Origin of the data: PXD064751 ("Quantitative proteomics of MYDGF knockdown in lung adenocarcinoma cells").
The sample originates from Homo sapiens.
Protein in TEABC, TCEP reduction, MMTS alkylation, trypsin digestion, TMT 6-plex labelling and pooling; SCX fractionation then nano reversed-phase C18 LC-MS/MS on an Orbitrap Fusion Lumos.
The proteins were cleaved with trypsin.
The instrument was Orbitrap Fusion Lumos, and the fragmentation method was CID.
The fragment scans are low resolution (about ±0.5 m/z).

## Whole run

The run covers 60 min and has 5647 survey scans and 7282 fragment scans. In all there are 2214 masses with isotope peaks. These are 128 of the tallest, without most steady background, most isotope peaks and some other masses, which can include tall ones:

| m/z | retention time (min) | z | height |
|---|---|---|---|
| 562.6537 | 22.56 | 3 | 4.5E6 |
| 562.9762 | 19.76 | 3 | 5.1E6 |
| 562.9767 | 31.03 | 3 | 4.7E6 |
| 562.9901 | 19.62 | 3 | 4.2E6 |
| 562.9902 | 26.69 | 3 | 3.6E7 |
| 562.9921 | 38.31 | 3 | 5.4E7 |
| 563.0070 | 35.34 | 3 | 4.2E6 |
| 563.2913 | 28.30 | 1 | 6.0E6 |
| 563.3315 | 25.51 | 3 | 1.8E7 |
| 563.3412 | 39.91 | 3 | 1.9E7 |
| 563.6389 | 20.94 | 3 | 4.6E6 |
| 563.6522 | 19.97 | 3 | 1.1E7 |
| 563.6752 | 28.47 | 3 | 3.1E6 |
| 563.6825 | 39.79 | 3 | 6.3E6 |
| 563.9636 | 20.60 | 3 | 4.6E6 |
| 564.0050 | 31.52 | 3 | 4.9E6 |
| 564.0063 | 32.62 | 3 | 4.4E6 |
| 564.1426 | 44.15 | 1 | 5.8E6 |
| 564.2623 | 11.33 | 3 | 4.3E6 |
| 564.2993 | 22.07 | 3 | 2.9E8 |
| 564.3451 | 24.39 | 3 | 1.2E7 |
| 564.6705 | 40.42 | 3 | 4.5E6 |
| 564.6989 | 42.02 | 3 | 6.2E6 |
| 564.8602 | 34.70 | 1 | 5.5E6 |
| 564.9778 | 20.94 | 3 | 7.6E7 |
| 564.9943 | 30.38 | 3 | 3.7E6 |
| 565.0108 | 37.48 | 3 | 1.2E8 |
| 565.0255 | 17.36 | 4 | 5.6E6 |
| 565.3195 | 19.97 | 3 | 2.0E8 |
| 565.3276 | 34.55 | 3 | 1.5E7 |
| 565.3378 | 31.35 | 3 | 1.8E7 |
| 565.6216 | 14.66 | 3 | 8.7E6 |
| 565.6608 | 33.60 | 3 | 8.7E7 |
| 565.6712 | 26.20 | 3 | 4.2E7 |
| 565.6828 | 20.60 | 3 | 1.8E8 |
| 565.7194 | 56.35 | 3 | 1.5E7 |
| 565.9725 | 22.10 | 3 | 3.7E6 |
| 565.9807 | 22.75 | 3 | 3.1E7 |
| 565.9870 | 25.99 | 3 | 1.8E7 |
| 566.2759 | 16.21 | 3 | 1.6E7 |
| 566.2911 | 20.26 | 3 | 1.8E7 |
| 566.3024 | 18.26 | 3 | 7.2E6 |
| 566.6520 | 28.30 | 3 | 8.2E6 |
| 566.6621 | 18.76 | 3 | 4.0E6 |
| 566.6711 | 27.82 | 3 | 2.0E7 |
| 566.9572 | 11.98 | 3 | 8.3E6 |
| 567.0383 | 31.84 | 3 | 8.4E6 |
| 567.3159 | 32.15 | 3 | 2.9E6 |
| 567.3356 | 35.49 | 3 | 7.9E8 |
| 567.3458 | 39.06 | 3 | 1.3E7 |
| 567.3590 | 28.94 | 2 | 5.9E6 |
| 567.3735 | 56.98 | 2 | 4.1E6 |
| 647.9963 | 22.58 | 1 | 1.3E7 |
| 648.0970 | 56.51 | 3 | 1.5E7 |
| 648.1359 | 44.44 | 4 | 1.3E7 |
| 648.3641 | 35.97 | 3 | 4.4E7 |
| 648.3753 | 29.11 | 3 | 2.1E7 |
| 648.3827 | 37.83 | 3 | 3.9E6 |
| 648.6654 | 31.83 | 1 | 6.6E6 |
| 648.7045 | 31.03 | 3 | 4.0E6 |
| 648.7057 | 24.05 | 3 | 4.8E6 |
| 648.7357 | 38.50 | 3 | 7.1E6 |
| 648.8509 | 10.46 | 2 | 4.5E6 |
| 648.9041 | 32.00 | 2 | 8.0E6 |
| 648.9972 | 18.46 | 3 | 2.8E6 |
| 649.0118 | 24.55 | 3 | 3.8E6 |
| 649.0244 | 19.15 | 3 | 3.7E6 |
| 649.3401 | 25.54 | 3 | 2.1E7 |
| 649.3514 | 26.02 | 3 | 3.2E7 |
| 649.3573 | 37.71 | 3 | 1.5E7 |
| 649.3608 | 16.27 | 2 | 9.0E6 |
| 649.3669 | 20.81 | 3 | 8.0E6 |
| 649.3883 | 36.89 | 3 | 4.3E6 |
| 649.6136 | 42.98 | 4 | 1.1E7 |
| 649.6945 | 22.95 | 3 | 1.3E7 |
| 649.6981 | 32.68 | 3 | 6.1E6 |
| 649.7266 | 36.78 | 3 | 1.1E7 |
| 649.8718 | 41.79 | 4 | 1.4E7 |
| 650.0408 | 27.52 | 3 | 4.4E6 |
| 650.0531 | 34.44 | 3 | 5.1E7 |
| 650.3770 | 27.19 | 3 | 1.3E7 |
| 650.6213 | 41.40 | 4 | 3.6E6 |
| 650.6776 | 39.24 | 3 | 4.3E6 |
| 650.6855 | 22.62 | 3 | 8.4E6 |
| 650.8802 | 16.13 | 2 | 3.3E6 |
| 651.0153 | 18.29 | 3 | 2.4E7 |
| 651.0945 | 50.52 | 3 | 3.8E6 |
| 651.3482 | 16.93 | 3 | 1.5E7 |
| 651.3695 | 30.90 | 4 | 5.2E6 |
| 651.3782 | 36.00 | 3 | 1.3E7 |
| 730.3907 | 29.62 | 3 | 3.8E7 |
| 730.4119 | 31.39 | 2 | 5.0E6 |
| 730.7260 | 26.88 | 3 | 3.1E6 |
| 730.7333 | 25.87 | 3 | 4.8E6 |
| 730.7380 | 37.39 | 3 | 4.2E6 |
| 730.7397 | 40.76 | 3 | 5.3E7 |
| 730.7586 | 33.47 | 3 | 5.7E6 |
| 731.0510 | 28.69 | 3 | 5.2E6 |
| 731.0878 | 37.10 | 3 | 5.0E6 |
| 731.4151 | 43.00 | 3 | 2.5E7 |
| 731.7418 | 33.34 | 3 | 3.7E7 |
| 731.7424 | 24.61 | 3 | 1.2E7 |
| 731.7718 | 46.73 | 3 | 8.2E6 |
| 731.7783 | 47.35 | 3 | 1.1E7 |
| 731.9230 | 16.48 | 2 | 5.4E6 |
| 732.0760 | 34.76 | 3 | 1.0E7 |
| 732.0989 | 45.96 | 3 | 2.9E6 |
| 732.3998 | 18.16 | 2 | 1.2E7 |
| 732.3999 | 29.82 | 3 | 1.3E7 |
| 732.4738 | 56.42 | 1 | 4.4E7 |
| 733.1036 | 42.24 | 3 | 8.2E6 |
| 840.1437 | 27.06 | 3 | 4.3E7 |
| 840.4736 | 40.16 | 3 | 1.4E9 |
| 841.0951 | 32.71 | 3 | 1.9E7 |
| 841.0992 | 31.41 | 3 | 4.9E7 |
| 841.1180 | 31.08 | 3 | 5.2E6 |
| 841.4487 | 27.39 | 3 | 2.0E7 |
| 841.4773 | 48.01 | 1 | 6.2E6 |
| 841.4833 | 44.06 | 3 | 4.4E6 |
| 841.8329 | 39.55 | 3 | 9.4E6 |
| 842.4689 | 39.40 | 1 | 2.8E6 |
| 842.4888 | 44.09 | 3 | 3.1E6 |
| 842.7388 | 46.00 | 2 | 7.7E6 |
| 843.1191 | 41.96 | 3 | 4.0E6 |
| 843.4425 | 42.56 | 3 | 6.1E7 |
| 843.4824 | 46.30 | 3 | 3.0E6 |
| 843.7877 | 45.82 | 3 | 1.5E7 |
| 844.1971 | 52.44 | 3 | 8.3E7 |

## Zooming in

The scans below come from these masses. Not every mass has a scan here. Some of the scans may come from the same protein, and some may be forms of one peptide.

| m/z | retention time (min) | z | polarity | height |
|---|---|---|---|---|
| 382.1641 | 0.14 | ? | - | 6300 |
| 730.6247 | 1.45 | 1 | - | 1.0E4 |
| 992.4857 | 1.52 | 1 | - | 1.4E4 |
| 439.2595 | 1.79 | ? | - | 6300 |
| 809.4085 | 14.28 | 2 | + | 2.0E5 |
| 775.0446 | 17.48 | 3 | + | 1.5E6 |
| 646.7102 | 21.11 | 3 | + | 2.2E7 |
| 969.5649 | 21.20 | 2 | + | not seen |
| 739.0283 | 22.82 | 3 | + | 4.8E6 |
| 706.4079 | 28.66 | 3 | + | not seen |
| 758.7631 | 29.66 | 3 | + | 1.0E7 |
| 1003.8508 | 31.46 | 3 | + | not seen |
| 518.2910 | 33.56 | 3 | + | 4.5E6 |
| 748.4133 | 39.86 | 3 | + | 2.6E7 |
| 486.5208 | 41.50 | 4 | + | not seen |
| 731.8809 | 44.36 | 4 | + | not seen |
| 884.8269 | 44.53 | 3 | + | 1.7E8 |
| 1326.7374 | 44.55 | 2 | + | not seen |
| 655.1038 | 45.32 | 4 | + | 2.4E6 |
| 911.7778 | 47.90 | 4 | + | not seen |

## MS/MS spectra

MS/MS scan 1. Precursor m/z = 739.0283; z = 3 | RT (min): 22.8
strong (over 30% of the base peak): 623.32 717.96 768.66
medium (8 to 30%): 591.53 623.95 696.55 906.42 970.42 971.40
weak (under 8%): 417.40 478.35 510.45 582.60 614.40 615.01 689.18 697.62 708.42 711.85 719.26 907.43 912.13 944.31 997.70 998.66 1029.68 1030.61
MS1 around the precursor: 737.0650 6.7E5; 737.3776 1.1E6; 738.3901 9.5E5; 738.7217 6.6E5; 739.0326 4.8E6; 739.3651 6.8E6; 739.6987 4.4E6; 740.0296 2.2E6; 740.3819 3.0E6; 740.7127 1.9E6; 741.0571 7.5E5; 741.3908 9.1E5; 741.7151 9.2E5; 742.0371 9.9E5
Peaks accounted for: 510.45 [y(7)^2+] | 623.32 [y(9)^2+] | 970.42 [b(5)] | 971.40 [b(5) iso1]
Assignment: [TMT6plex]-EYWM[Oxidation]DPEGEM[Oxidation]K[TMT6plex]PGR
Posterior probability: 90%
Not ruled out: none
Protein: Activated RNA polymerase II transcriptional coactivator p15 (SUB1, P53999)

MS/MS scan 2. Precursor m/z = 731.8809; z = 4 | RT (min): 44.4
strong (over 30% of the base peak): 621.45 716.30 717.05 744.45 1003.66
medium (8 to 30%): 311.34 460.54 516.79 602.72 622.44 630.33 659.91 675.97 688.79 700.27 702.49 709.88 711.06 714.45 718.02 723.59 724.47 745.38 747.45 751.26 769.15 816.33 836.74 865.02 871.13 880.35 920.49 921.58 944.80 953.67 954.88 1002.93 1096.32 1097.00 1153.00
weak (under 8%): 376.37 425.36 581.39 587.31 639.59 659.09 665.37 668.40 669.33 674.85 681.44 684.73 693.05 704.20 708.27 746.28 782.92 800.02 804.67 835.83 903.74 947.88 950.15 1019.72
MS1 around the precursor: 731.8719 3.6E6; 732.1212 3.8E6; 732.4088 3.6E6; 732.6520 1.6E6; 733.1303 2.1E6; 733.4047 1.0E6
Peaks accounted for: 311.34 [y(5)^2+] | 425.36 [y(3)] | 602.72 [b(7)^2+] | 621.45 [y(5)] | 622.44 [y(5) iso1] | 716.30 [b(4)-18 or y(6)-18] | 804.67 [y(13)^2+] | 836.74 [b(11)^2+] | 871.13 [b(12)-18^2+] | 880.35 [b(12)^2+] | 920.49 [y(7) or b(5)] | 953.67 [b(13)^2+] | 1002.93 [y(16)^2+ or b(14)^2+] | 1019.72 [y(8)] | 1096.32 [y(17)^2+ or b(15)^2+]
Assignment: [TMT6plex]-EFIDWM[Oxidation]HLEPQSM[Oxidation]VWLPVLHR
Posterior probability: 99%
Not ruled out: none
Protein: Utrophin (UTRN, P46939)

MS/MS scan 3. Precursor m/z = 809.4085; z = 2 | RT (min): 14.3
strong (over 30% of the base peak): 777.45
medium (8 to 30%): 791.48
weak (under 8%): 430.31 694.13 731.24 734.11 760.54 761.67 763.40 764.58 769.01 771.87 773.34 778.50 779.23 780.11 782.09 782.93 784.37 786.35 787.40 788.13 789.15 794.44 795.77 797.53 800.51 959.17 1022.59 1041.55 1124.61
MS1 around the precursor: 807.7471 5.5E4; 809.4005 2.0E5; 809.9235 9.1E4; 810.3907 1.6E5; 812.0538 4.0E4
Peaks accounted for: 430.31 [b(2)] | 773.34 [y(6)] | 800.51 [parent-18^2+] | 1041.55 [y(9)]
Assignment: [TMT6plex]-AEM[Oxidation]PGNLQHYGR
Posterior probability: 90%
Not ruled out: none
Protein: Vacuolar fusion protein CCZ1 homolog (CCZ1, P86791)

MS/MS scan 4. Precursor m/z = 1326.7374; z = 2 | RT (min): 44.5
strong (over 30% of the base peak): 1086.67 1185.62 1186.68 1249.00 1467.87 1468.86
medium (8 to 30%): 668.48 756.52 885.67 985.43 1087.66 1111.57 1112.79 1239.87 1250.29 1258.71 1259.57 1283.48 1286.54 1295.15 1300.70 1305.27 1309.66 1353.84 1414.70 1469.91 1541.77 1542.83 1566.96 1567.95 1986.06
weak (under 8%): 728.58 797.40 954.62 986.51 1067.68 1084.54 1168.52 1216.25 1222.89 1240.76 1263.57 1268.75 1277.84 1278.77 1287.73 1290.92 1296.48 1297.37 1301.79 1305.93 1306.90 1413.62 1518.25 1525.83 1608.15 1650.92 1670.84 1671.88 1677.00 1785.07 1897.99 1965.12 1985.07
Peaks accounted for: 668.48 [y(3)] | 728.58 [a(4)] | 756.52 [b(4)] | 797.40 [y(4)] | 954.62 [a(6)] | 985.43 [y(6)] | 986.51 [y(6) iso1] | 1086.67 [y(7)] | 1087.66 [y(7) iso1] | 1111.57 [b(7)] | 1185.62 [y(8)] | 1186.68 [y(8) iso1] | 1222.89 [b(8)-17] | 1239.87 [b(8)] | 1240.76 [b(8) iso1] | 1300.70 [y(9)] | 1301.79 [y(9) iso1] | 1467.87 [b(10)] | 1541.77 [y(11)] | 1542.83 [y(11) iso1] | 1566.96 [b(11)] | 1650.92 [b(12)-17] | 1670.84 [y(12)] | 1671.88 [y(12) iso1] | 1985.07 [b(15)]
Assignment: [TMT6plex]-RIQEIIEQLDVTTSEYEK[TMT6plex]
Posterior probability: 99%
Not ruled out: none
Protein: 60 kDa heat shock protein, mitochondrial (HSPD1, P10809)

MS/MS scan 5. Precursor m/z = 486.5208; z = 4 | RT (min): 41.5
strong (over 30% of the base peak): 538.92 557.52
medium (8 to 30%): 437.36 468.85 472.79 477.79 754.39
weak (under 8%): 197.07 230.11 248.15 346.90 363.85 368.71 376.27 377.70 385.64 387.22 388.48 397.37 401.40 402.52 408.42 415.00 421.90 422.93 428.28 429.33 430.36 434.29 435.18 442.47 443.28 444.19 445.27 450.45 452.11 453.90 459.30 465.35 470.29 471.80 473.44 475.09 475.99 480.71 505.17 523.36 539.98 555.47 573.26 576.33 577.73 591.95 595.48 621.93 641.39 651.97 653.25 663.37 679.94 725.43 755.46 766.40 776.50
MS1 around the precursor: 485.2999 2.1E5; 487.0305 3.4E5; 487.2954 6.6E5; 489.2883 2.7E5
Peaks accounted for: 376.27 [y(1)] | 468.85 [y(10)^3+] | 523.36 [y(2)] | 538.92 [y(7)^2+] | 641.39 [b(3)] | 754.39 [b(4)] | 755.46 [b(4) iso1]
Assignment: [TMT6plex]-FYTLIPHDFGM[Oxidation]K[TMT6plex]
Posterior probability: 99%
Not ruled out: none
Protein: Poly [ADP-ribose] polymerase 1 (PARP1, P09874)

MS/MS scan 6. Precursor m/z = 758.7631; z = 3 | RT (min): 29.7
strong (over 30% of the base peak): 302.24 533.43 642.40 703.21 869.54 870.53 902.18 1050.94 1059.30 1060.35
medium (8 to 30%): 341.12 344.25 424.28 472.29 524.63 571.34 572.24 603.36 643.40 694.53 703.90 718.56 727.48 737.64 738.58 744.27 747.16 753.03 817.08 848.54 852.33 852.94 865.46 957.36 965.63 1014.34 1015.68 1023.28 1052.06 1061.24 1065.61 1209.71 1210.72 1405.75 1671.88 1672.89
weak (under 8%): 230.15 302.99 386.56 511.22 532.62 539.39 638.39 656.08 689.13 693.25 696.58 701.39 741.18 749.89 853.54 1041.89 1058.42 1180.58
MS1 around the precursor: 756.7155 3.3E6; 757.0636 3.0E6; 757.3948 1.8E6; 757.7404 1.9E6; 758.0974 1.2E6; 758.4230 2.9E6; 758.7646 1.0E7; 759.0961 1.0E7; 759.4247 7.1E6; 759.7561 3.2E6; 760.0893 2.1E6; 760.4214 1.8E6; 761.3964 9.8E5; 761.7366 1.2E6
Peaks accounted for: 302.24 [y(3)^2+] | 344.25 [b(1)] | 472.29 [b(2)] | 533.43 [y(7)^2+] | 571.34 [b(3)] | 572.24 [b(3) iso1] | 603.36 [y(3)] | 642.40 [b(4)] | 643.40 [b(4) iso1] | 656.08 [b(10)^2+] | 694.53 [y(10)-18^2+] | 696.58 [b(11)-18^2+] | 701.39 [y(4)-17] | 703.21 [y(10)^2+] | 718.56 [y(4)] | 727.48 [a(5)] | 753.03 [parent-18^3+] | 817.08 [y(12)^2+] | 848.54 [y(5)-17] | 852.33 [y(13)^2+] | 865.46 [y(5)] | 869.54 [b(6)] | 870.53 [b(6) iso1] | 902.18 [y(14)^2+] | 1050.94 [b(15)^2+] | 1065.61 [y(7)] | 1180.58 [y(8)] | 1209.71 [b(9)] | 1210.72 [b(9) iso1] | 1405.75 [y(10)] | 1671.88 [b(13)] | 1672.89 [b(13) iso1]
Assignment: [TMT6plex]-NQVALNPQN[Deamidated]TVFDAK[TMT6plex]R
Posterior probability: 95%
Not ruled out: none
Protein: Heat shock 70 kDa protein 1A (HSPA1A, P0DMV8)

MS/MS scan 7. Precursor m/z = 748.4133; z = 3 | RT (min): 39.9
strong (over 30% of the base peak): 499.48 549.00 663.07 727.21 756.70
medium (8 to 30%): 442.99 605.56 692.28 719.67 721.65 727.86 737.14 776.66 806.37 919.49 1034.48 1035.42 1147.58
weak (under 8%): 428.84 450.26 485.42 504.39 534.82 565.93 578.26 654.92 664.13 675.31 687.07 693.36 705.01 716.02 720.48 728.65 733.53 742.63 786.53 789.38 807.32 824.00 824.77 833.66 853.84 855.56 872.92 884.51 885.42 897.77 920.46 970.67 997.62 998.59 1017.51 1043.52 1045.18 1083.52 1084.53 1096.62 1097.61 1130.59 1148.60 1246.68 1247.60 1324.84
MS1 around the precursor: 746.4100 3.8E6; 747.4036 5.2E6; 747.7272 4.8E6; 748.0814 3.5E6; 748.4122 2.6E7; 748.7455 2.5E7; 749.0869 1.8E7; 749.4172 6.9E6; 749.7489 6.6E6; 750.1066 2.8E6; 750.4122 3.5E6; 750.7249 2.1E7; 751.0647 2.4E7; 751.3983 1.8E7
Peaks accounted for: 442.99 [b(6)^2+] | 450.26 [y(3)] | 499.48 [b(7)^2+] | 549.00 [b(8)^2+] | 578.26 [y(4)] | 605.56 [b(9)^2+] | 663.07 [b(10)^2+] | 675.31 [y(5)-17] | 692.28 [y(5)] | 693.36 [y(5) iso1] | 719.67 [b(11)^2+] | 776.66 [b(12)^2+] | 789.38 [y(6)-17] | 806.37 [y(6)] | 807.32 [y(6) iso1] | 833.66 [b(13)^2+] | 884.51 [b(6)] | 885.42 [b(6) iso1] | 919.49 [y(7)] | 997.62 [b(7)] | 1034.48 [y(8)] | 1035.42 [y(8) iso1] | 1096.62 [b(8)] | 1097.61 [b(8) iso1] | 1130.59 [y(9)-17] | 1147.58 [y(9)] | 1148.60 [y(9) iso1] | 1246.68 [y(10)] | 1247.60 [y(10) iso1] | 1324.84 [b(10)]
Assignment: [TMT6plex]-RGELAQLVIDLNNQM[Oxidation]QR
Posterior probability: 99%
Not ruled out: none
Protein: Autophagy-related protein 16-1 (ATG16L1, Q676U5)

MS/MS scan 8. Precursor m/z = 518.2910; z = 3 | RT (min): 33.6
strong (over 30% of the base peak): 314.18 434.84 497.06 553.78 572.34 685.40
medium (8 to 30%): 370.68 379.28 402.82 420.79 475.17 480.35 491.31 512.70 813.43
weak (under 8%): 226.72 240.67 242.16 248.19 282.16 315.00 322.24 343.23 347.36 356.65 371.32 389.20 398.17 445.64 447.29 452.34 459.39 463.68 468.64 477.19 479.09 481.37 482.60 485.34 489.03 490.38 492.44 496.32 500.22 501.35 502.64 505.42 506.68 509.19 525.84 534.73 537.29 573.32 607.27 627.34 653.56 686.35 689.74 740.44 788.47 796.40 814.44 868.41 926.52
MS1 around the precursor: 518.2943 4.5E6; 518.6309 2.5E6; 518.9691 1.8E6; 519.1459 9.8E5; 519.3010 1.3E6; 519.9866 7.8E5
Peaks accounted for: 240.67 [b(2)^2+] | 314.18 [b(3)^2+] | 370.68 [b(4)^2+] | 434.84 [b(5)^2+] | 480.35 [b(2)] | 481.37 [b(2) iso1] | 485.34 [y(3)] | 491.31 [b(6)^2+] | 512.70 [parent-18^3+] | 525.84 [b(7)-18^2+] | 534.73 [b(7)^2+] | 537.29 [y(8)^2+] | 572.34 [y(4)] | 573.32 [y(4) iso1] | 627.34 [b(3)] | 685.40 [y(5)] | 686.35 [y(5) iso1] | 740.44 [b(4)] | 796.40 [y(6)-17] | 813.43 [y(6)] | 814.44 [y(6) iso1] | 926.52 [y(7)]
Assignment: [TMT6plex]-LHM[Oxidation]LQISYFR
Posterior probability: 99%
Not ruled out: none
Protein: Endothelial protein C receptor (PROCR, Q9UNN8)

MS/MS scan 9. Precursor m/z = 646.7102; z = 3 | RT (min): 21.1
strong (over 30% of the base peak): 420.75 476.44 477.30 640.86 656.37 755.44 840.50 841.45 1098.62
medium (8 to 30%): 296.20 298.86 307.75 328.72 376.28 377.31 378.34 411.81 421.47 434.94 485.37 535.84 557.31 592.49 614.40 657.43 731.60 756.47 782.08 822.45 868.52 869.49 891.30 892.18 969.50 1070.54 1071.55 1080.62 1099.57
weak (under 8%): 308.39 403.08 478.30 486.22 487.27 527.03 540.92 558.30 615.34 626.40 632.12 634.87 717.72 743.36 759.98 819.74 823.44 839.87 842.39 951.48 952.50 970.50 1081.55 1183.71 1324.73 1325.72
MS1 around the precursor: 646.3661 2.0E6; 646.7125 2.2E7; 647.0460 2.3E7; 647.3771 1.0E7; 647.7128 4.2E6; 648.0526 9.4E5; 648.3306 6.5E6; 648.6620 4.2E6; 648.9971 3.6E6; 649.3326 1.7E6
Peaks accounted for: 307.75 [y(3)^2+] | 328.72 [b(6)^2+] | 376.28 [y(1)] | 378.34 [b(7)^2+] | 420.75 [y(5)^2+] | 434.94 [b(8)^2+] | 476.44 [b(9)-18^2+] | 477.30 [y(2)] | 478.30 [y(2) iso1] | 485.37 [b(9)^2+ or y(6)^2+] | 535.84 [y(7)^2+] | 557.31 [b(5)] | 558.30 [b(5) iso1] | 592.49 [y(8)^2+] | 614.40 [y(3)] | 615.34 [y(3) iso1] | 640.86 [parent-18^3+] | 656.37 [b(6)] | 657.43 [b(6) iso1] | 731.60 [b(13)^2+] | 743.36 [y(4)] | 755.44 [b(7)] | 756.47 [b(7) iso1] | 782.08 [b(14)^2+ or y(13)-18^2+] | 822.45 [y(5)-18] | 840.50 [y(5)] | 841.45 [y(5) iso1] | 868.52 [b(8)] | 869.49 [b(8) iso1] | 969.50 [y(6)] | 970.50 [y(6) iso1] | 1070.54 [y(7)] | 1071.55 [y(7) iso1] | 1080.62 [b(10)-18] | 1081.55 [b(10)-18 iso1] | 1098.62 [b(10)] | 1099.57 [b(10) iso1] | 1183.71 [y(8)] | 1324.73 [b(12)] | 1325.72 [b(12) iso1]
Assignment: [TMT6plex]-AGGAAVVITEPEHTK[TMT6plex]
Posterior probability: 99%
Not ruled out: none
Protein: Protein RCC2 (RCC2, Q9P258)

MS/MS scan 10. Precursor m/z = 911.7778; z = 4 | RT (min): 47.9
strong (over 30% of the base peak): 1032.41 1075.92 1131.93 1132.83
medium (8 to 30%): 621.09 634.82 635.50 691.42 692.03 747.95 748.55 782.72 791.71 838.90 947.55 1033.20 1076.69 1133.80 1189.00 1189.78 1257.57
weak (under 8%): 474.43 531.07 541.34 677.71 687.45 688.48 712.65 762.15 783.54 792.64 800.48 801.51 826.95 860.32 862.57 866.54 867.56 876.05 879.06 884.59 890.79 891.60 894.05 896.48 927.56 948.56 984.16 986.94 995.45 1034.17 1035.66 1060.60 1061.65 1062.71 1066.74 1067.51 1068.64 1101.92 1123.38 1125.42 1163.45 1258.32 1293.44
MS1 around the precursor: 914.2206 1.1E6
Peaks accounted for: 634.82 [b(9)^2+] | 687.45 [b(4)] | 688.48 [b(4) iso1] | 691.42 [b(10)^2+] | 747.95 [b(11)^2+] | 791.71 [b(12)^2+] | 800.48 [b(5)] | 801.51 [b(5) iso1] | 866.54 [y(8)] | 867.56 [y(8) iso1] | 947.55 [b(6)] | 948.56 [b(6) iso1] | 1032.41 [y(17)^2+] | 1060.60 [b(7)] | 1075.92 [y(18)^2+] | 1131.93 [y(19)^2+] | 1189.00 [y(20)^2+] | 1257.57 [y(21)^2+]
Assignment: [TMT6plex]-SLQELFLAHILSPWGAEVK[TMT6plex]AEPVEVVAPR
Posterior probability: 99%
Not ruled out: none
Protein: Poly [ADP-ribose] polymerase 1 (PARP1, P09874)

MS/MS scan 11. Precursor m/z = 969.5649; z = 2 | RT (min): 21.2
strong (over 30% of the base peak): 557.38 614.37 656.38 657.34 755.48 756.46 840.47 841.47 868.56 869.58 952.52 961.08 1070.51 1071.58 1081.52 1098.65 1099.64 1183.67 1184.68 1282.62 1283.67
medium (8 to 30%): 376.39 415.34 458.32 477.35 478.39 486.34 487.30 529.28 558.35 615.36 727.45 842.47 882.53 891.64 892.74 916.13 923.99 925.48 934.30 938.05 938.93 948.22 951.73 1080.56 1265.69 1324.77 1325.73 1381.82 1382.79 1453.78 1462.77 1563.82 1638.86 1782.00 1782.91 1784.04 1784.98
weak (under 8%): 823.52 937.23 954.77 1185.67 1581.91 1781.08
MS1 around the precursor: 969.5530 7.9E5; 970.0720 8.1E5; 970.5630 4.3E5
Same neutral mass as scan 9, in a different charge state and at about the same time. Shared peaks include that scan's b(10), b(12), y(1), y(2), y(3), y(5), y(7) and y(8).
Peaks accounted for: 376.39 [y(1)] | 415.34 [b(3)] | 458.32 [a(4)] | 477.35 [y(2)] | 478.39 [y(2) iso1] | 486.34 [b(4)] | 529.28 [a(5)] | 557.38 [b(5)] | 558.35 [b(5) iso1] | 614.37 [y(3)] | 615.36 [y(3) iso1] | 656.38 [b(6)] | 657.34 [b(6) iso1] | 755.48 [b(7)] | 823.52 [y(5)-17] | 840.47 [y(5)] | 868.56 [b(8)] | 952.52 [y(6)-17] | 1070.51 [y(7)] | 1080.56 [b(10)-18] | 1098.65 [b(10)] | 1183.67 [y(8)] | 1265.69 [y(9)-17] | 1282.62 [y(9)] | 1324.77 [b(12)] | 1381.82 [y(10)] | 1563.82 [y(13)-17]
Assignment: [TMT6plex]-AGGAAVVITEPEHTK[TMT6plex]
Posterior probability: 99%
Not ruled out: none
Protein: Protein RCC2 (RCC2, Q9P258)

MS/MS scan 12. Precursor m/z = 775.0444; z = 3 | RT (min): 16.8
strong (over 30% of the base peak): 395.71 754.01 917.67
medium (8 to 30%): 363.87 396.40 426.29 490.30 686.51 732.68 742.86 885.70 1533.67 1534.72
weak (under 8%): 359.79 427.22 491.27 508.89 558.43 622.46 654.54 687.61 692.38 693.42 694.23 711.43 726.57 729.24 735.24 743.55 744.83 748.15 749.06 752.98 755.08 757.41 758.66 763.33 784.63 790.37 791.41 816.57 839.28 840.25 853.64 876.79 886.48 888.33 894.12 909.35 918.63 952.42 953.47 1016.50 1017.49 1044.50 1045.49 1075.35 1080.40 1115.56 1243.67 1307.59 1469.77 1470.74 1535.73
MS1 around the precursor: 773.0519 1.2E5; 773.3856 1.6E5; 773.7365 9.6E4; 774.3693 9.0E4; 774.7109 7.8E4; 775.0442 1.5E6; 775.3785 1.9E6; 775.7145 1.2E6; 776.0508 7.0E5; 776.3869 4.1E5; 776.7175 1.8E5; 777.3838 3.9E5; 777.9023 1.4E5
Peaks accounted for: 395.71 [b(5)^2+] | 508.89 [b(7)^2+] | 622.46 [b(9)^2+] | 686.51 [b(10)^2+] | 742.86 [b(11)^2+] | 790.37 [b(5)] | 791.41 [b(5) iso1] | 839.28 [y(7)] | 840.25 [y(7) iso1] | 952.42 [y(8)] | 953.47 [y(8) iso1] | 1016.50 [b(7)] | 1017.49 [b(7) iso1] | 1080.40 [y(9)] | 1243.67 [b(9)] | 1307.59 [y(11)] | 1533.67 [y(13)] | 1534.72 [y(13) iso1]
Assignment: [TMT6plex]-RAM[Oxidation]ADPEVQQIMSDPAM[Dioxidation]R
Posterior probability: 30%
Not ruled out: [TMT6plex]-RAM[Oxidation]ADPEVQQIM[Dioxidation]SDPAMR (confidence 5%)
Protein: Stress-induced-phosphoprotein 1 (STIP1, P31948), if the peptide is right

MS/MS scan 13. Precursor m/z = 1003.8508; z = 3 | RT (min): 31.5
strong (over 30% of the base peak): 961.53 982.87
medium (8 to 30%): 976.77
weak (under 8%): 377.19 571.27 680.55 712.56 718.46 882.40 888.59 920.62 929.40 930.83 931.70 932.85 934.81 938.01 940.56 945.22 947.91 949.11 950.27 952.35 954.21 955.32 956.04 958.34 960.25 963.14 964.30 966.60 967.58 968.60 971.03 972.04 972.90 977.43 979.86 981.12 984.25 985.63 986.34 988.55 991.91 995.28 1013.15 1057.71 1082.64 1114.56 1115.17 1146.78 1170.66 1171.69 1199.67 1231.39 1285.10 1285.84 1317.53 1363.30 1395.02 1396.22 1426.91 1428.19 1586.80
Peaks accounted for: 712.56 [y(10)^2+] | 718.46 [b(5)] | 920.62 [y(14)^2+] | 976.77 [y(15)^2+] | 1170.66 [b(9)] | 1171.69 [b(9) iso1] | 1317.53 [b(20)^2+]
Assignment: [TMT6plex]-GGNLFPNQLPGM[Oxidation]DM[Oxidation]IK[TMT6plex]QEGDTTR
Posterior probability: 90%
Not ruled out: none
Protein: Nuclear receptor coactivator 2 (NCOA2, Q15596)

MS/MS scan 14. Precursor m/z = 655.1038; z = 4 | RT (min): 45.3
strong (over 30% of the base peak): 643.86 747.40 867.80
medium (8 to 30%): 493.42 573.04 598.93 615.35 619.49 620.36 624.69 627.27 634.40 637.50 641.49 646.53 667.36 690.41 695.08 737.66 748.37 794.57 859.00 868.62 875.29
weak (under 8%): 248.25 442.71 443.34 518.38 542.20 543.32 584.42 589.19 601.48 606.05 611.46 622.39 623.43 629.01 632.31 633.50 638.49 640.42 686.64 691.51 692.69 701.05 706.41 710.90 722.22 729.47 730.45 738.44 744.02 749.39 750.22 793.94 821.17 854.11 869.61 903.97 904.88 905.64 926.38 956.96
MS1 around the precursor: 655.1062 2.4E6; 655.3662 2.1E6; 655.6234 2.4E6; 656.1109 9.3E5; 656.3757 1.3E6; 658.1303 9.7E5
Peaks accounted for: 518.38 [y(4)] | 543.32 [b(3)] | 573.04 [y(10)^2+] | 619.49 [y(5)] | 620.36 [y(5) iso1] | 624.69 [b(13)^3+] | 667.36 [b(15)^3+] | 690.41 [y(6)] | 691.51 [y(6) iso1] | 706.41 [b(4)] | 737.66 [b(10)^2+] | 747.40 [y(7)] | 748.37 [y(7) iso1] | 793.94 [b(11)^2+] | 867.80 [b(12)^2+] | 875.29 [y(15)^2+] | 926.38 [b(6)]
Assignment: [TMT6plex]-LAEYYGLYRDLFHGATFVPR
Posterior probability: 99%
Not ruled out: none
Protein: Large ribosomal subunit protein mL38 (MRPL38, Q96DV4)

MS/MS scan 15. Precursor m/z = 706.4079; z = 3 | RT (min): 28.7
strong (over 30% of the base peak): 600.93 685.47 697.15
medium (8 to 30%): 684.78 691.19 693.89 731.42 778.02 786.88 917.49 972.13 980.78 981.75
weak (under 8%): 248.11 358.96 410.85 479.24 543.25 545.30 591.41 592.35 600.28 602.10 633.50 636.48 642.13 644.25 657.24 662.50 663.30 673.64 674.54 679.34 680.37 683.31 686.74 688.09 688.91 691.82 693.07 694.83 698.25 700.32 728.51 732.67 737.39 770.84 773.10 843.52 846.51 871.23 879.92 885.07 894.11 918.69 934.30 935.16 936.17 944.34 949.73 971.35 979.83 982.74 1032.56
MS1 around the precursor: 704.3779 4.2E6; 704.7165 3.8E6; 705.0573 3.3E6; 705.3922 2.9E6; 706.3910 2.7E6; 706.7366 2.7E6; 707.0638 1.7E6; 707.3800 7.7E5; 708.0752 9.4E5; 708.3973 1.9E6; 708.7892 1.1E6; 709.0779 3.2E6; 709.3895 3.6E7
Peaks accounted for: 545.30 [y(5)] | 600.93 [b(6)^2+] | 644.25 [y(6)] | 684.78 [b(8)-18^2+] | 693.89 [b(8)^2+] | 731.42 [y(7)] | 737.39 [b(9)^2+] | 778.02 [b(10)-18^2+] | 786.88 [b(10)^2+] | 843.52 [b(11)^2+] | 846.51 [y(8)] | 894.11 [b(12)^2+] | 917.49 [y(9)] | 918.69 [y(9) iso1] | 972.13 [b(14)^2+] | 1032.56 [y(10)]
Assignment: [TMT6plex]-EK[TMT6plex]IQQDADSVITVGR
Posterior probability: 99%
Not ruled out: none
Protein: Golgi resident protein GCP60 (ACBD3, Q9H3P7)

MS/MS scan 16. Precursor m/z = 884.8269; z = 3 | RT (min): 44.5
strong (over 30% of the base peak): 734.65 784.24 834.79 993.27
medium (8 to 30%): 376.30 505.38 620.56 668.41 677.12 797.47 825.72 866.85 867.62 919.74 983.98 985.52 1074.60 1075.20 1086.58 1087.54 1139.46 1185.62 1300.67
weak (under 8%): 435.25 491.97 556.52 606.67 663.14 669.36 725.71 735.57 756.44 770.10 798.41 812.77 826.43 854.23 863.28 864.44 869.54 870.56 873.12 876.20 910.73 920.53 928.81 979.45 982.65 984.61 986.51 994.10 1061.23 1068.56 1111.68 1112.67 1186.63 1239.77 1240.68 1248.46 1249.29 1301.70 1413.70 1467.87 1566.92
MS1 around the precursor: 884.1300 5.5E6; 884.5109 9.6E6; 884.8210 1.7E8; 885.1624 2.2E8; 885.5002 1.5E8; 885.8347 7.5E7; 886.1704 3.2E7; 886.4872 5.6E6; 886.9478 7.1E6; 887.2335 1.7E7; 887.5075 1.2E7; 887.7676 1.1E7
The same neutral mass as scan 4, at another charge and at about the same time. Shared peaks include scan 4's b(10), b(11), y(3), y(4), y(6), y(7), y(8) and y(9).
Peaks accounted for: 376.30 [y(1)] | 435.25 [b(5)^2+] | 491.97 [b(6)^2+] | 505.38 [y(2)] | 556.52 [b(7)^2+] | 620.56 [b(8)^2+] | 668.41 [y(3)] | 669.36 [y(3) iso1] | 677.12 [b(9)^2+] | 734.65 [b(10)^2+] | 756.44 [b(4)] | 784.24 [b(11)^2+] | 797.47 [y(4)] | 798.41 [y(4) iso1] | 825.72 [b(12)-18^2+] | 834.79 [b(12)^2+] | 869.54 [b(5)] | 870.56 [b(5) iso1] | 919.74 [b(14)-18^2+] | 982.65 [b(6)] | 983.98 [b(15)-18^2+] | 985.52 [y(6)] | 986.51 [y(6) iso1] | 993.27 [b(15)^2+] | 1074.60 [b(16)^2+] | 1086.58 [y(7)] | 1087.54 [y(7) iso1] | 1111.68 [b(7)] | 1112.67 [b(7) iso1] | 1139.46 [b(17)^2+] | 1185.62 [y(8)] | 1186.63 [y(8) iso1] | 1239.77 [b(8)] | 1240.68 [b(8) iso1] | 1300.67 [y(9)] | 1301.70 [y(9) iso1] | 1413.70 [y(10)] | 1467.87 [b(10)] | 1566.92 [b(11)]
Assignment: [TMT6plex]-RIQEIIEQLDVTTSEYEK[TMT6plex]
Posterior probability: 99%
Not ruled out: none
Protein: 60 kDa heat shock protein, mitochondrial (HSPD1, P10809)

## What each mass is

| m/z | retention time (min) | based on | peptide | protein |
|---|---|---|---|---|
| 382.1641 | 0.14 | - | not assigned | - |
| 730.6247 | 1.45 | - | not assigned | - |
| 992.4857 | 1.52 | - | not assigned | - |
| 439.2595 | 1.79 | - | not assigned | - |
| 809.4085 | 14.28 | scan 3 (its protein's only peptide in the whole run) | [TMT6plex]-AEM[Oxidation]PGNLQHYGR | CCZ1 (rests on one peptide) |
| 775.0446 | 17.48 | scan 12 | [TMT6plex]-RAM[Oxidation]ADPEVQQIMSDPAM[Dioxidation]R (only a guess) | STIP1, if the peptide is right |
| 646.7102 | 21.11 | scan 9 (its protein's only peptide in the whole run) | [TMT6plex]-AGGAAVVITEPEHTK[TMT6plex] | RCC2 (rests on one peptide) |
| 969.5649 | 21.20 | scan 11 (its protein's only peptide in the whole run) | [TMT6plex]-AGGAAVVITEPEHTK[TMT6plex] | RCC2 (rests on one peptide) |
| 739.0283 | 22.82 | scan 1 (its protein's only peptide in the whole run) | [TMT6plex]-EYWM[Oxidation]DPEGEM[Oxidation]K[TMT6plex]PGR | SUB1 (rests on one peptide) |
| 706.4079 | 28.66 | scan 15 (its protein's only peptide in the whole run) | [TMT6plex]-EK[TMT6plex]IQQDADSVITVGR | ACBD3 (rests on one peptide) |
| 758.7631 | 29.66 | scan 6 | [TMT6plex]-NQVALNPQN[Deamidated]TVFDAK[TMT6plex]R | HSPA1A |
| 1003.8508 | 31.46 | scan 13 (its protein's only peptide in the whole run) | [TMT6plex]-GGNLFPNQLPGM[Oxidation]DM[Oxidation]IK[TMT6plex]QEGDTTR | NCOA2 (rests on one peptide) |
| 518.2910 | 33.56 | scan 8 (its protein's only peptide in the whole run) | [TMT6plex]-LHM[Oxidation]LQISYFR | PROCR (rests on one peptide) |
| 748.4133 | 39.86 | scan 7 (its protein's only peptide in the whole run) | [TMT6plex]-RGELAQLVIDLNNQM[Oxidation]QR | ATG16L1 (rests on one peptide) |
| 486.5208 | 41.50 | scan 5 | [TMT6plex]-FYTLIPHDFGM[Oxidation]K[TMT6plex] | PARP1 |
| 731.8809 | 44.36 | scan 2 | [TMT6plex]-EFIDWM[Oxidation]HLEPQSM[Oxidation]VWLPVLHR | UTRN |
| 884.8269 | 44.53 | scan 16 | [TMT6plex]-RIQEIIEQLDVTTSEYEK[TMT6plex] | HSPD1 |
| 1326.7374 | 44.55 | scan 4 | [TMT6plex]-RIQEIIEQLDVTTSEYEK[TMT6plex] | HSPD1 |
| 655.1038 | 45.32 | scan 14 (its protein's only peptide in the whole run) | [TMT6plex]-LAEYYGLYRDLFHGATFVPR | MRPL38 (rests on one peptide) |
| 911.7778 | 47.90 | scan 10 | [TMT6plex]-SLQELFLAHILSPWGAEVK[TMT6plex]AEPVEVVAPR | PARP1 |

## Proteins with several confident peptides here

- Scans 5 and 10: 2 peptides of Poly [ADP-ribose] polymerase 1 (PARP1, P09874). These scans cover residues 468-496 and 736-747 of its 1014 residues.